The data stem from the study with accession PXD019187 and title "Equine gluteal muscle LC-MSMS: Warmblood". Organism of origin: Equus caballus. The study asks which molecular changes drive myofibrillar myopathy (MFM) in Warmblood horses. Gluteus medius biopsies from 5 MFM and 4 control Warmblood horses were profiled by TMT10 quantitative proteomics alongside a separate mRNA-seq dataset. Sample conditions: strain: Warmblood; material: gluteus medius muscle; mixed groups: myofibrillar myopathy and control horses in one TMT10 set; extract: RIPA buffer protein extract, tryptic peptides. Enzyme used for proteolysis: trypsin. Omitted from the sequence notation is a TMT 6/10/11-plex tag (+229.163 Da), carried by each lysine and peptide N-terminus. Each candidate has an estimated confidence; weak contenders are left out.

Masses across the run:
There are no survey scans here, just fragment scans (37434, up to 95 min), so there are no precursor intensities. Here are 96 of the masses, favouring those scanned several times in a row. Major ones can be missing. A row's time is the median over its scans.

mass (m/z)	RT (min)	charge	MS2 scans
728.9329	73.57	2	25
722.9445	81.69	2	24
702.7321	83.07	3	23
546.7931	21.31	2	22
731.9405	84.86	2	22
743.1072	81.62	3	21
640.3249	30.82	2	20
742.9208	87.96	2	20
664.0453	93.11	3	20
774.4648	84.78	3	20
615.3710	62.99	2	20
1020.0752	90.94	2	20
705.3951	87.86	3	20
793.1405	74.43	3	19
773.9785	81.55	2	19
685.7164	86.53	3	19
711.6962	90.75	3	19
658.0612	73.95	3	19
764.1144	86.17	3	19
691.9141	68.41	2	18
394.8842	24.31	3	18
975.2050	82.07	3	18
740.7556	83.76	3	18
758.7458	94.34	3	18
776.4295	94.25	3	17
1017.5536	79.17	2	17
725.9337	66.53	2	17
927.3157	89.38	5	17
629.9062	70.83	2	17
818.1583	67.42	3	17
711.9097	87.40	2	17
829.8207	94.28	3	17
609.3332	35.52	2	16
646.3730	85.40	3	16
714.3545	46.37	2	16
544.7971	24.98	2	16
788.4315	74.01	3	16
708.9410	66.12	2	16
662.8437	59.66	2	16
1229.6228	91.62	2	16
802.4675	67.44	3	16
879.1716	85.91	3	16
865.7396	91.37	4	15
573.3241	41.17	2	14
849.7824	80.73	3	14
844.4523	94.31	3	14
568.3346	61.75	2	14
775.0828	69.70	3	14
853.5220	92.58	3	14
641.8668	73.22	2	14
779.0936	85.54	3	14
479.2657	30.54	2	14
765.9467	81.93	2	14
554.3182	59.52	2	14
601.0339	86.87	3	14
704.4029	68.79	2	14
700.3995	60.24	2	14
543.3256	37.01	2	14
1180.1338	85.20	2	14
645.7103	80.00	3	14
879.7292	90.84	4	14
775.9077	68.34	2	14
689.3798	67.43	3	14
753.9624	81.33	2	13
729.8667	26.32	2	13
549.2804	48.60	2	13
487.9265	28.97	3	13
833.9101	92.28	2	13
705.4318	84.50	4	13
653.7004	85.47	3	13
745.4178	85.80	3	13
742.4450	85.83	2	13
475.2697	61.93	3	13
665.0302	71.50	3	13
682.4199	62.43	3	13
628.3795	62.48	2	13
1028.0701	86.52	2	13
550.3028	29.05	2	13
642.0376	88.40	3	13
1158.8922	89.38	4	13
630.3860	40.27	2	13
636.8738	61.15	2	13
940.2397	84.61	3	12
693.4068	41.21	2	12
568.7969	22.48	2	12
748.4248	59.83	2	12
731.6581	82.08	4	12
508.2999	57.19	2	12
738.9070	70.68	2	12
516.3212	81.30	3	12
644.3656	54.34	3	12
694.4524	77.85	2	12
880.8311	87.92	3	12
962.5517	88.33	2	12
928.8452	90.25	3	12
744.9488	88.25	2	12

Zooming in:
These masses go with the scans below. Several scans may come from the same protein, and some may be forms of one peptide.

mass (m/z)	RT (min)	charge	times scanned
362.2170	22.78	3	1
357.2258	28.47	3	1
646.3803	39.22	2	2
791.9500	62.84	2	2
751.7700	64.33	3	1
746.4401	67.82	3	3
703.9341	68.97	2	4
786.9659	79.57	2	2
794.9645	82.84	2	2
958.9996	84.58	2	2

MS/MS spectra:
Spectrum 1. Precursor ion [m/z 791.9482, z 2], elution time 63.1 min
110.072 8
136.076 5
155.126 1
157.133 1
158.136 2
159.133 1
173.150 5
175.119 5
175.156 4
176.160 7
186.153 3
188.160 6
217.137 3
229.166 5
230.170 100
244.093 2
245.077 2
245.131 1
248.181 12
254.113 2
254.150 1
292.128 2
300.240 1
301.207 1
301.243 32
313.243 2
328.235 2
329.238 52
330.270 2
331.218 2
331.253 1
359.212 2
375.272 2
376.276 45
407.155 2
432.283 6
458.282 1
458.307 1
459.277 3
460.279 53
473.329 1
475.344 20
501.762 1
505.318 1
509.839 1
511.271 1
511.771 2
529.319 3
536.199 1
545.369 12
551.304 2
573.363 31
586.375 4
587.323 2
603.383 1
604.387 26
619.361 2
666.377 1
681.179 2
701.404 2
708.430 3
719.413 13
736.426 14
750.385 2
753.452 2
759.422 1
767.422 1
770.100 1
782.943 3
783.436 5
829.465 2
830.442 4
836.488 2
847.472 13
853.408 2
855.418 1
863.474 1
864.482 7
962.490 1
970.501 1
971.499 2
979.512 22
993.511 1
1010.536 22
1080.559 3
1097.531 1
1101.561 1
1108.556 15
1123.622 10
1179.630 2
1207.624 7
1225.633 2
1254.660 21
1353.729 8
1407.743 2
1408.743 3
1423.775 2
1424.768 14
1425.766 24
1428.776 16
Fragment annotation:
y1 +K	376.28
y2 +V	475.34
y3 +E	604.39
y4 +D	719.41
y5 +Q	847.47
y6 +Y	1010.54
y7 +I	1123.62
y8 +M	1254.66
b1 +V	329.24
b2 +M	460.28
b3 +I	573.36
b4 +Y	736.43
b5 +Q	864.48
b6 +D	979.51
b7 +E	1108.56
b8 +V	1207.62
y3-H2O	586.38
y4-H2O	701.40
y5-H2O	829.47
y5-NH3	830.44
y6-NH3	993.51
b6-NH3	962.49
a1	301.24
a2	432.28
a3	545.37
a4	708.43
a5	836.49
a7	1080.56
a8	1179.63
p-H2O(2+)	782.94
p-NH3(2+)	783.44
int. MI-CO	217.14
int. QD	244.09
int. DE	245.08
int. MI	245.13
int. YQ	292.13
int. YQD	407.16
int. YQDE	536.20
imm(Y)	136.08
intact tag	230.17
Suggested sequence: VMIYQDEVK, probability 0.99
From: Caveolae associated protein 1 (CAVIN1, F7CS30)

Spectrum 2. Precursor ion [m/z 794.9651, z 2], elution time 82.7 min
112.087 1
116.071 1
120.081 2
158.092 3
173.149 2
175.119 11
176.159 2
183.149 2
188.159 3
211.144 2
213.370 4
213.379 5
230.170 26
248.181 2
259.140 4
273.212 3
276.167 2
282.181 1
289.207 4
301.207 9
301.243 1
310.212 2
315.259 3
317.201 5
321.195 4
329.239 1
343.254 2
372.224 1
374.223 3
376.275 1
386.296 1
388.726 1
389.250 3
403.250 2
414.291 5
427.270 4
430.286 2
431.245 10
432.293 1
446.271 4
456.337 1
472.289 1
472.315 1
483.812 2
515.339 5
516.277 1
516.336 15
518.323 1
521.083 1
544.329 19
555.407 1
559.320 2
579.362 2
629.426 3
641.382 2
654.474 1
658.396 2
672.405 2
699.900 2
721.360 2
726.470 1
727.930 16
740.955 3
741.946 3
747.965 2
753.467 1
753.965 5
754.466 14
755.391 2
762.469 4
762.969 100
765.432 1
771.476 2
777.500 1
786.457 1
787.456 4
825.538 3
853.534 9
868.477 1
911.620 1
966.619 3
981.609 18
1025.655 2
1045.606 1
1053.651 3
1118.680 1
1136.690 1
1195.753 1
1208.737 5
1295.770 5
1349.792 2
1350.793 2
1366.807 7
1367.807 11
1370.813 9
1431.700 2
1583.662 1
Fragment annotation:
y1 +R	175.12
y2 +T	276.17
y3 +L	389.25
y9	1045.61
b1 +S	317.20
b2 +G	374.22
b3 +G	431.25
b4 +L	544.33
b5 +P	641.38
b6 +L	754.47
b7 +V	853.53
b8 +L	966.62
b9 +S	1053.65
y1-NH3	158.09
y2-NH3	259.14
y3-NH3	372.22
y4-CH4SO	472.29
y5-CH4SO	559.32
y6-CH4SO	672.41
y7-CH4SO	771.48
y9-CH4SO	981.61
y12-CH4SO	1208.74
b10-CH4SO	1136.69
b11-H2O	1295.77
a1	289.21
a3	403.25
a4	516.34
a6	726.47
a7	825.54
a9	1025.66
p-CH4SO(2+)	762.97
p-NH3(2+)	786.46
int. PLV	310.21
imm(R-NH3)	112.09
intact tag	230.17
Suggested sequence: SGGLPLVLSM[Oxidation]LTR, probability 0.99
From: ubiquitinyl hydrolase 1 (USP9X, F7CE06)

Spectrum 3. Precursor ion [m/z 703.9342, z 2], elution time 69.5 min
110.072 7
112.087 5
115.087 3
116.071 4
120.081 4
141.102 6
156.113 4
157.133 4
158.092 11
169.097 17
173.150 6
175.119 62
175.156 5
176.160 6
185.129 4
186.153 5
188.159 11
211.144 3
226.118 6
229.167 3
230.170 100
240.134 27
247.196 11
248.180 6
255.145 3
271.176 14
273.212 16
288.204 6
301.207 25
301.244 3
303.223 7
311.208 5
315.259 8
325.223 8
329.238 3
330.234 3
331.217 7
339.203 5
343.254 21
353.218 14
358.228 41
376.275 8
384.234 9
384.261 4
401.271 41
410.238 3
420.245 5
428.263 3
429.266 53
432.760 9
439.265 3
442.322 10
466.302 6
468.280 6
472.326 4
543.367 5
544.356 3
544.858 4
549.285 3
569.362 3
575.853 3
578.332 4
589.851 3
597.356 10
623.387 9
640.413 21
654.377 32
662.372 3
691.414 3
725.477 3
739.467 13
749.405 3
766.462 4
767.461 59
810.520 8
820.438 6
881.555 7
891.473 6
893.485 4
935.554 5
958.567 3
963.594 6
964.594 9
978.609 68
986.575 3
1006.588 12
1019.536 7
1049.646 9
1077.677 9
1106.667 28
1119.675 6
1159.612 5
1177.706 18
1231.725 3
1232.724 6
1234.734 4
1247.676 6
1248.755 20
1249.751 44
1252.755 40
Fragment annotation:
y1 +R	175.12
y2 +L	288.20
y4 +AL	472.33
y6 +PA	640.41
y8 +GL	810.52
y9 +A	881.56
y10 +P	978.61
y11 +A	1049.65
y12 +G	1106.67
b1 +A	301.21
b2 +G	358.23
b3 +A	429.27
b5 +PA	597.36
b6 +G	654.38
b7 +L	767.46
b9 +PA	935.55
b10 +A	1006.59
b11 +L	1119.68
y1-NH3	158.09
y2-NH3	271.18
y3-NH3	384.26
y6-NH3	623.39
a1	273.21
a2	330.23
a3	401.27
a5	569.36
a7	739.47
int. AP-CO	141.10
int. AL-CO	157.13
int. AP	169.10
int. AL	185.13
int. LP	211.14
int. GAP	226.12
int. APA	240.13
int. PAGL	339.20
int. LPAA	353.22
int. PAALL	466.30
imm(R-NH3)	112.09
intact tag	230.17
Suggested sequence: AGAPAGLPAALLR, probability 0.99
From: Succinate-semialdehyde dehydrogenase, mitochondrial (ALDH5A1, A0A9L0SUE2)

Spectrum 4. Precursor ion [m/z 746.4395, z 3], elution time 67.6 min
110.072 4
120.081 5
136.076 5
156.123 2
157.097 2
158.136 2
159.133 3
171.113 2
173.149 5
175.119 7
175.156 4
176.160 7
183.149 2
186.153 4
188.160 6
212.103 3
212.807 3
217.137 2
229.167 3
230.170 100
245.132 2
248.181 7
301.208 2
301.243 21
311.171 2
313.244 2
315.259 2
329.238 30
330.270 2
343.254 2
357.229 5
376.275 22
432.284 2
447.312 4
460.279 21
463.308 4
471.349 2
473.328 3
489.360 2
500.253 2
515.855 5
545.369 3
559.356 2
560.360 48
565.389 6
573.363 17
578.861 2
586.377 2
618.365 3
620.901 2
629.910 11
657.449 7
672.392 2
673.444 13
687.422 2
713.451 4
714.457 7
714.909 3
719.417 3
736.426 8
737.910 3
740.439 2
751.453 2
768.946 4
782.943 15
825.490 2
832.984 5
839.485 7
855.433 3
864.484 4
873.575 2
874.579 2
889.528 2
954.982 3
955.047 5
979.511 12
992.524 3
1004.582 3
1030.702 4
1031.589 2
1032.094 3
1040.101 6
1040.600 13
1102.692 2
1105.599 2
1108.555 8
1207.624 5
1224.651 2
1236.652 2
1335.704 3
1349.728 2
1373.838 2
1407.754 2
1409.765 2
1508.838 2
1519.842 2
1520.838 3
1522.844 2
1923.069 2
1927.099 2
Compared with scan 1, the neutral mass is about 654.41 Da heavier. Shared peaks include that scan's b2, b3, b4, b5, b6, b7, b8 and y1. Shifted by that mass: scan 1's y4 to 1373.84 (y8 here).
Fragment annotation:
y1 +K	376.28
y2 +S	463.31
y3 +P	560.36
y4 +L	673.44
y5 +K	1030.70
y5(2+)	515.86
y6(2+) +V	565.39
y7(2+) +E	629.91
y8 +D	1373.84
y8(2+)	687.42
y9(2+) +Q	751.45
y10(2+) +Y	832.98
y11(2+) +I	889.53
y12(2+) +M	955.05
b1 +V	329.24
b2 +M	460.28
b3 +I	573.36
b4 +Y	736.43
b5 +Q	864.48
b6 +D	979.51
b7 +E	1108.56
b8 +V	1207.62
b9(2+) +K	782.94
b10(2+) +L	839.49
y7-H2O(2+)	620.90
a1	301.24
a2	432.28
a3	545.37
p-H2O(3+)	740.44
int. MI-CO	217.14
int. MI	245.13
int. KL	471.35
int. EVK	586.38
imm(Y)	136.08
intact tag	230.17
Suggested sequence: VMIYQDEVKLPSK, probability 0.99
From: Caveolae associated protein 1 (CAVIN1, F7CS30)

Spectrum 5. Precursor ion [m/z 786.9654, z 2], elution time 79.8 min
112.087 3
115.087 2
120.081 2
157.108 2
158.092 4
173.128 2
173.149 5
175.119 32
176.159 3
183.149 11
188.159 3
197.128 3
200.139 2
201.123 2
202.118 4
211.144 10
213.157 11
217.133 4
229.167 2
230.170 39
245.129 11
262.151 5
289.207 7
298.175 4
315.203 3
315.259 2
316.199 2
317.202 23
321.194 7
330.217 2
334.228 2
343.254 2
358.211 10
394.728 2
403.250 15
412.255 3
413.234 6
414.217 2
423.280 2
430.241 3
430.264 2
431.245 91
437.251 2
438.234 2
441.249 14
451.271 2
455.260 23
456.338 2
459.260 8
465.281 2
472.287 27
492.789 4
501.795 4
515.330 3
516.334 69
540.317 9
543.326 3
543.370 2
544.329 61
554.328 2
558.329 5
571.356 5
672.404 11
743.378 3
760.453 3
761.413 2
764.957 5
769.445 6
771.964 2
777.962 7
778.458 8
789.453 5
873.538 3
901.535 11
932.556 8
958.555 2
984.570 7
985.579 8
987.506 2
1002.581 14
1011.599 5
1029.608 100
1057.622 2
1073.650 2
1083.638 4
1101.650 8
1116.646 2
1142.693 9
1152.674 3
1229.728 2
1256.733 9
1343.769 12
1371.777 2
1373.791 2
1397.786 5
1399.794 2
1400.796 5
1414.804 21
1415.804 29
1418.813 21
Against scan 2, the neutral mass is about 16.00 Da lighter. Recurring here: scan 2's b1, b3, b4 and y1. Moved by the same mass: that scan's y9 to 1029.61.
Fragment annotation:
y1 +R	175.12
y8	932.56
y9 +P	1029.61
y10 +L	1142.69
y12 +GG	1256.73
b1 +S	317.20
b3 +GG	431.25
b4 +L	544.33
y1-H2O	157.11
y1-NH3	158.09
y9-H2O	1011.60
b3-H2O	413.23
a1	289.21
a3	403.25
a4	516.33
p-H2O(2+)	777.96
p-NH3(2+)	778.46
int. LS-CO	173.13
int. LP-CO	183.15
int. LS	201.12
int. LP	211.14
int. LV	213.16
int. ML-CO	217.13
int. ML	245.13
imm(R-NH3)	112.09
intact tag	230.17
Suggested sequence: SGGLPLVLSMLTR, probability 0.90
From: ubiquitinyl hydrolase 1 (USP9X, F7CE06)

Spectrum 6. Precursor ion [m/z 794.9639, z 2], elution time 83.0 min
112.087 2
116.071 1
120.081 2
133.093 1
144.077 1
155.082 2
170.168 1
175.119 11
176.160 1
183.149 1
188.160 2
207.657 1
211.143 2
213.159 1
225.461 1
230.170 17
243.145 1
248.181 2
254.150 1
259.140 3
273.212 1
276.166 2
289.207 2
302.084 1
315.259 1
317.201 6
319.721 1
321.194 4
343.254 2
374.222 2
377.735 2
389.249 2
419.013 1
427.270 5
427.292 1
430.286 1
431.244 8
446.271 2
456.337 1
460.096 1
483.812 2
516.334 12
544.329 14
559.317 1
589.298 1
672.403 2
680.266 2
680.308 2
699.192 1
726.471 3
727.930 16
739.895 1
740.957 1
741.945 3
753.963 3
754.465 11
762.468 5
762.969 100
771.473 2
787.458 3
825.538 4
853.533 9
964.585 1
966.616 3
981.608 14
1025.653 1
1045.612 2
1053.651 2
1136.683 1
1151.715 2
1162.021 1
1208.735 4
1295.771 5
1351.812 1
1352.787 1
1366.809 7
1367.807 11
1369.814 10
Same precursor as scan 2 and at about the same time. Recurring here: that scan's b6, b7, b8, b9, y1, y2, y3 and y9.
Fragment annotation:
y1 +R	175.12
y2 +T	276.17
y3 +L	389.25
y9	1045.61
b1 +S	317.20
b2 +G	374.22
b3 +G	431.24
b4 +L	544.33
b6 +PL	754.47
b7 +V	853.53
b8 +L	966.62
b9 +S	1053.65
y2-NH3	259.14
y5-CH4SO	559.32
y6-CH4SO	672.40
y7-CH4SO	771.47
y9-CH4SO	981.61
y11-CH4SO	1151.72
y12-CH4SO	1208.74
b10-CH4SO	1136.68
a1	289.21
a4	516.33
a6	726.47
a7	825.54
a9	1025.65
p-CH4SO(2+)	762.97
imm(R-NH3)	112.09
intact tag	230.17
Suggested sequence: SGGLPLVLSM[Oxidation]LTR, probability 0.99
From: ubiquitinyl hydrolase 1 (USP9X, F7CE06)

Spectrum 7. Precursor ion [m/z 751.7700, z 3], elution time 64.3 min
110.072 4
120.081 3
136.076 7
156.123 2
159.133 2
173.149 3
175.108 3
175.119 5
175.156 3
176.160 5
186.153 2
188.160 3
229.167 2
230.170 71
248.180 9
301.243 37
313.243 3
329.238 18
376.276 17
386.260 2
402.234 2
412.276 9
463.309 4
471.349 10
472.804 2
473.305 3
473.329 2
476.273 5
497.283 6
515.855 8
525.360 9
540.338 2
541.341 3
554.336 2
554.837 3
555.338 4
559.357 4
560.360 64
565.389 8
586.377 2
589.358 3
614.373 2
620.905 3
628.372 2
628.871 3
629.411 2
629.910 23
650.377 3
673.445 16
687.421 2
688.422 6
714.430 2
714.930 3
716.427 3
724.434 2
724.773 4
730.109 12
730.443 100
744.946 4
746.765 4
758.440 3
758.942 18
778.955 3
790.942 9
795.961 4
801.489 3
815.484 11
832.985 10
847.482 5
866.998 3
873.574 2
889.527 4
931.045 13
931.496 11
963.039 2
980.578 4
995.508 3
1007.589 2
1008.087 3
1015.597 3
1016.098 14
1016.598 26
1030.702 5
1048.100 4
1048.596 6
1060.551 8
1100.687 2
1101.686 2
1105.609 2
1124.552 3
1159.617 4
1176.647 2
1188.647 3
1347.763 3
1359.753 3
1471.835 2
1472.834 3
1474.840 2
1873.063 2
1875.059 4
Against scan 4, the neutral mass is about 15.99 Da heavier. Recurring here: scan 4's y4, y5, y5(2+), y6(2+), y7(2+), y8(2+), y10(2+) and y11(2+). Shifted by that mass, divided by the ion's charge: scan 4's b2 to 476.27, b3 to 589.36, b6 to 995.51, b7 to 1124.55, b9(2+) to 790.94.
Fragment annotation:
y1 +K	376.28
y2 +S	463.31
y3 +P	560.36
y4 +L	673.45
y5 +K	1030.70
y5(2+)	515.86
y6(2+) +V	565.39
y7(2+) +E	629.91
y8(2+) +D	687.42
y10(2+) +YQ	832.99
y11(2+) +I	889.53
y12(2+) +M[Oxidation]	963.04
b1 +V	329.24
b2 +M[Oxidation]	476.27
b3 +I	589.36
b6 +YQD	995.51
b7 +E	1124.55
b9(2+) +VK	790.94
b10(2+) +L	847.48
y7-H2O(2+)	620.91
y12-CH4SO(2+)	931.05
b2-CH4SO	412.28
b3-CH4SO	525.36
b4-CH4SO	688.42
b6-CH4SO	931.50
b7-CH4SO	1060.55
b8-CH4SO	1159.62
a1	301.24
p-CH4SO(3+)	730.44
int. EVK	586.38
imm(Y)	136.08
intact tag	230.17
Suggested sequence: VM[Oxidation]IYQDEVKLPSK, probability 0.99
From: Caveolae associated protein 1 (CAVIN1, F7CS30)

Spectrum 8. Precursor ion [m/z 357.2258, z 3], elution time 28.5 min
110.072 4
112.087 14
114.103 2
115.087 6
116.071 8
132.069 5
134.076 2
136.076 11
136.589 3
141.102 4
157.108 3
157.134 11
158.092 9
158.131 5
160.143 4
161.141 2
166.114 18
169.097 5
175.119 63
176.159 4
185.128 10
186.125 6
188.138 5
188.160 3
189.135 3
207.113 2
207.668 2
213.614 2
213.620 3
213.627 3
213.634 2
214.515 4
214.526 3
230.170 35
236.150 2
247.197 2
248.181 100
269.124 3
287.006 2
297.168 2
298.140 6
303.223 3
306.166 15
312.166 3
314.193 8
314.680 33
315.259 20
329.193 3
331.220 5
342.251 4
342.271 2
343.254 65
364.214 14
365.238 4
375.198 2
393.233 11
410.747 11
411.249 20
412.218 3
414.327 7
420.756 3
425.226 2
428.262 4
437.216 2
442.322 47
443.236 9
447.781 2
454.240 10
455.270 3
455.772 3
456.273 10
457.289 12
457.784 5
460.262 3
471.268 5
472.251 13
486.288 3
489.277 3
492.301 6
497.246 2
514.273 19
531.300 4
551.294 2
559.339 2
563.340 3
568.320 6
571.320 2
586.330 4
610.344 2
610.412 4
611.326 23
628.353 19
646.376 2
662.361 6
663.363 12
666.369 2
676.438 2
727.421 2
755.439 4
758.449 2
Fragment annotation:
y1 +R	175.12
y2 +R	331.22
y2(2+)	166.11
y3 +E	460.26
y4 +A	531.30
y5 +P	628.35
y5(2+)	314.68
y6 +V	727.42
y6(2+)	364.21
b1 +L	343.25
b2 +V	442.32
b4 +PA	610.41
y1-H2O	157.11
y1-NH3	158.09
y2-NH3	314.19
y3-NH3	443.24
y4-NH3	514.27
y5-H2O	610.34
y5-NH3	611.33
y5-NH3(2+)	306.17
a1	315.26
a2	414.33
int. PA-CO	141.10
int. PA	169.10
int. PAE	298.14
int. PAER	454.24
imm(R-NH3)	112.09
intact tag	230.17
Suggested sequence: LVPAERR, probability 0.99
From: Caveolae associated protein 1 (CAVIN1, F7CS30)

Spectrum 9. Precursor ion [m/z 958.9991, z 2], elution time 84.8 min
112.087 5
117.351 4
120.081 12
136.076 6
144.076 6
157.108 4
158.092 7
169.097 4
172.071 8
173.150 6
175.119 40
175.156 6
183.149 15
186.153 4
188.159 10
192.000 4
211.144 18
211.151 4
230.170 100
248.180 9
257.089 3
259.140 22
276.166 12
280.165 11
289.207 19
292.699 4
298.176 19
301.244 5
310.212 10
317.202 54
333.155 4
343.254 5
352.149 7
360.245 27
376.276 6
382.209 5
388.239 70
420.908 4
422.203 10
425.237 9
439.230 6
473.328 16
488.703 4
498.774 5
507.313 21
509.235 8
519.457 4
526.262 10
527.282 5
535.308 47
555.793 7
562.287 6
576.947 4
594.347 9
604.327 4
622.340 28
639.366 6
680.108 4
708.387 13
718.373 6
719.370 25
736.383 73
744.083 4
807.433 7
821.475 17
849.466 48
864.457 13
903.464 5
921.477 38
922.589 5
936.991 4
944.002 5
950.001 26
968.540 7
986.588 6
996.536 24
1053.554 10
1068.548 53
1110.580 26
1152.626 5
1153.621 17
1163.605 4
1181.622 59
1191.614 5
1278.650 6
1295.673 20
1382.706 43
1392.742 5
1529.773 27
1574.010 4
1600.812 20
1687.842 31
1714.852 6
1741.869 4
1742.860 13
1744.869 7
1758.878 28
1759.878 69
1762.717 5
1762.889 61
Fragment annotation:
y1 +R	175.12
y2 +T	276.17
y3 +Y	439.23
y4 +S	526.26
y7 +APL	807.43
y8 +G	864.46
y9 +G	921.48
y10 +F	1068.55
y12 +NL	1295.67
y13 +S	1382.71
y14 +F	1529.77
y15 +A	1600.81
b1 +S	317.20
b2 +A	388.24
b3 +F	535.31
b4 +S	622.34
b5 +N	736.38
b6 +L	849.47
b7 +F	996.54
b8 +G	1053.55
b9 +G	1110.58
b10 +A	1181.62
y1-H2O	157.11
y1-NH3	158.09
y2-NH3	259.14
y3-NH3	422.20
y4-NH3	509.24
y9-H2O	903.46
b4-H2O	604.33
b5-H2O	718.37
b10-H2O	1163.61
a1	289.21
a2	360.25
a3	507.31
a4	594.35
a5	708.39
a6	821.48
a7	968.54
a10	1153.62
p-H2O(2+)	950.00
int. AP	169.10
int. PL-CO	183.15
int. PL	211.14
int. PLS-H2O	280.17
int. PLS	298.18
int. FGGA	333.16
int. SYT	352.15
int. PLSYT	562.29
imm(R-NH3)	112.09
imm(F)	120.08
imm(Y)	136.08
intact tag	230.17
Suggested sequence: SAFSNLFGGAPLSYTR, probability 0.99
From: Transferrin receptor protein 1 (TFRC, Q2V905)

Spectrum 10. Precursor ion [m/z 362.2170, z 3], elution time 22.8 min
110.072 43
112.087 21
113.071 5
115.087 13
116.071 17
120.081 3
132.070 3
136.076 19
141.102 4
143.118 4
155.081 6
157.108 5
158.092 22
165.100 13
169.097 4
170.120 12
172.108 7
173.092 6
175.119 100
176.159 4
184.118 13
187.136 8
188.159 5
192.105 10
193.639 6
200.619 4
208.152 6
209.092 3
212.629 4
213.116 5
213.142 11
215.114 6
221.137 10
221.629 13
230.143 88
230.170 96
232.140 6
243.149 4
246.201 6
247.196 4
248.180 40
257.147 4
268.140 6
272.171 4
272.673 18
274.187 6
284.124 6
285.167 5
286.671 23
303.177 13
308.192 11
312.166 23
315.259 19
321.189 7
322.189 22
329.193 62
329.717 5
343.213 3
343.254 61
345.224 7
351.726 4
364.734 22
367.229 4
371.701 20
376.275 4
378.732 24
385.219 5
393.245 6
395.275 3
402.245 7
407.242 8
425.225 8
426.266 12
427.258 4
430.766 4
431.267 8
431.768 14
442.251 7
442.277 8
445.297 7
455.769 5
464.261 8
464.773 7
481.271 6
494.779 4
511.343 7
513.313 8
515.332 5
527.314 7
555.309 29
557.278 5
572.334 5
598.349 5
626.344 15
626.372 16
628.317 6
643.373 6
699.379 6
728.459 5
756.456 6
Fragment annotation:
y1 +R	175.12
y2 +G	232.14
y3 +P	329.19
y3(2+)	165.10
y4 +L	442.28
y5 +A	513.31
y7 +GE	699.38
b1(2+) +R	193.64
b3 +GE	572.33
b3(2+)	286.67
b4 +A	643.37
b4(2+)	322.19
b5 +L	756.46
b5(2+)	378.73
b6(2+) +P	427.26
b7(2+) +G	455.77
y1-H2O	157.11
y1-NH3	158.09
y2-NH3	215.11
y3-NH3	312.17
b2-NH3	426.27
b2-H2O(2+)	213.14
b3-NH3	555.31
b4-NH3	626.34
a5	728.46
imm(R-NH3)	112.09
intact tag	230.17
Suggested sequence: RGEALPGR, probability 0.99
From: Collagen alpha-1(I) chain (A0A3Q2LD69)

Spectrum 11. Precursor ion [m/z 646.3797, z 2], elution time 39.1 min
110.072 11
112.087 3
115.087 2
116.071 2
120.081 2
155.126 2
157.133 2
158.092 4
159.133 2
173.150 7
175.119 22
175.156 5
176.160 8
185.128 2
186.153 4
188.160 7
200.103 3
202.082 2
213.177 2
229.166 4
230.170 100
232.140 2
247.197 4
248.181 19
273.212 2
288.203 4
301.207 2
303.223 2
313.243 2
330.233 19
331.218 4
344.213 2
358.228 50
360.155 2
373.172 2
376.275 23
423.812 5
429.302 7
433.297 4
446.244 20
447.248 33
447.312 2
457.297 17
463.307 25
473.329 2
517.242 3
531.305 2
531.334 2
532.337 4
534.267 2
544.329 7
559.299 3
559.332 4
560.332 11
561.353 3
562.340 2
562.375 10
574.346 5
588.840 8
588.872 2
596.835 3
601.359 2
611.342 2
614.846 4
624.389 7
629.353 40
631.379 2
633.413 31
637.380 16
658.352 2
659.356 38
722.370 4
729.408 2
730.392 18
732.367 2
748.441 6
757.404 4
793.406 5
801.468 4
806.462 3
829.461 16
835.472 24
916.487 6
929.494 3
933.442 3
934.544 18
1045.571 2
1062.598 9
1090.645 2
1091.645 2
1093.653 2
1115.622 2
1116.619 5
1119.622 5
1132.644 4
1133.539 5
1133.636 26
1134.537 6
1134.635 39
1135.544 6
Fragment annotation:
y1 +K	376.28
y2 +S	463.31
y3 +V	562.38
y4 +A	633.41
y5 +D	748.44
y6 +S	835.47
y7 +V	934.54
b1 +Q	358.23
b2 +V	457.30
b3 +S	544.33
b4 +D	659.36
b5 +A	730.39
b6 +V	829.46
b7 +S	916.49
a1	330.23
a2	429.30
a6	801.47
p-H2O(2+)	637.38
int. VSDA	373.17
intact tag	230.17
Suggested sequence: QVSDAVSK, probability 0.99
From: Succinate-semialdehyde dehydrogenase, mitochondrial (ALDH5A1, A0A9L0SUE2)

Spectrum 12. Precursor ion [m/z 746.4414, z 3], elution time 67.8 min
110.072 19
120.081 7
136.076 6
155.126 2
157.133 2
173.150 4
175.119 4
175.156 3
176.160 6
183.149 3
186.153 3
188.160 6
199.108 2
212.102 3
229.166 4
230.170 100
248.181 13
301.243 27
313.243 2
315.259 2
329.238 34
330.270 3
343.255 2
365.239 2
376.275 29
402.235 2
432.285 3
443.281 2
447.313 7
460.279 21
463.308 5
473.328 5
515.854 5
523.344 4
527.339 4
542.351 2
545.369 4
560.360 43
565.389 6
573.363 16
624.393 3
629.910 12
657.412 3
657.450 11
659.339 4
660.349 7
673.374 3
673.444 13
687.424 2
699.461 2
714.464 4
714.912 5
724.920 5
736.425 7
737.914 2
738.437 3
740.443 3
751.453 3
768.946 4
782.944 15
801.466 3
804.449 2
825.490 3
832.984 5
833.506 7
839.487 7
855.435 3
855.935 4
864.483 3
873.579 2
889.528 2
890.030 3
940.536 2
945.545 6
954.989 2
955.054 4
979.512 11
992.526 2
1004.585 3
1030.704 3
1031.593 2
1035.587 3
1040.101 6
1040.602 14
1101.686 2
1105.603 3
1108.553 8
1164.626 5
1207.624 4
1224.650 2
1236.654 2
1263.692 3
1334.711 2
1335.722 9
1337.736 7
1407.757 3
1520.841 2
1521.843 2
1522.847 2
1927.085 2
The same precursor as scan 4 and at about the same time. Shared peaks include scan 4's y5(2+), y6(2+), y7(2+), y8(2+), y9(2+), y10(2+), y11(2+) and y12(2+).
Fragment annotation:
y1 +K	376.28
y2 +S	463.31
y3 +P	560.36
y4 +L	673.44
y5 +K	1030.70
y5(2+)	515.85
y6(2+) +V	565.39
y7(2+) +E	629.91
y8(2+) +D	687.42
y9(2+) +Q	751.45
y10(2+) +Y	832.98
y11(2+) +I	889.53
y12(2+) +M	955.05
b1 +V	329.24
b2 +M	460.28
b3 +I	573.36
b4 +Y	736.43
b5 +Q	864.48
b6 +D	979.51
b7 +E	1108.55
b8 +V	1207.62
b9(2+) +K	782.94
b10(2+) +L	839.49
y3-H2O	542.35
a1	301.24
a2	432.29
a3	545.37
p-H2O(3+)	740.44
int. EVKL	699.46
imm(Y)	136.08
intact tag	230.17
y11(2+) iso1	890.03
Suggested sequence: VMIYQDEVKLPSK, probability 0.99
From: Caveolae associated protein 1 (CAVIN1, F7CS30)

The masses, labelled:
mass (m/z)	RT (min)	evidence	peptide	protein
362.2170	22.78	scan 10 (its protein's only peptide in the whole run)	RGEALPGR	Collagen alpha-1(I) chain (A0A3Q2LD69) (rests on one peptide)
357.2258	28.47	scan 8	LVPAERR	CAVIN1
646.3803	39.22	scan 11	QVSDAVSK	ALDH5A1
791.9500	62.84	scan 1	VMIYQDEVK	CAVIN1
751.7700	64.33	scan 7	VM[Oxidation]IYQDEVKLPSK	CAVIN1
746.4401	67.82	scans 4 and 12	VMIYQDEVKLPSK	CAVIN1
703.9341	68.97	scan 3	AGAPAGLPAALLR	ALDH5A1
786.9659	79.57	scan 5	SGGLPLVLSMLTR	USP9X
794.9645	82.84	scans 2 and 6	SGGLPLVLSM[Oxidation]LTR	USP9X
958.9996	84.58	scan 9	SAFSNLFGGAPLSYTR	TFRC

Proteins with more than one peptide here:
- Scans 1, 4, 7, 8 and 12: 3 peptides of Caveolae associated protein 1 (CAVIN1, F7CS30). These scans cover residues 184-196 and 312-318 of its 421 residues.
- Scans 3 and 11: 2 peptides of Succinate-semialdehyde dehydrogenase, mitochondrial (ALDH5A1, A0A9L0SUE2). These scans cover residues 136-148 and 483-490 of its 623 residues.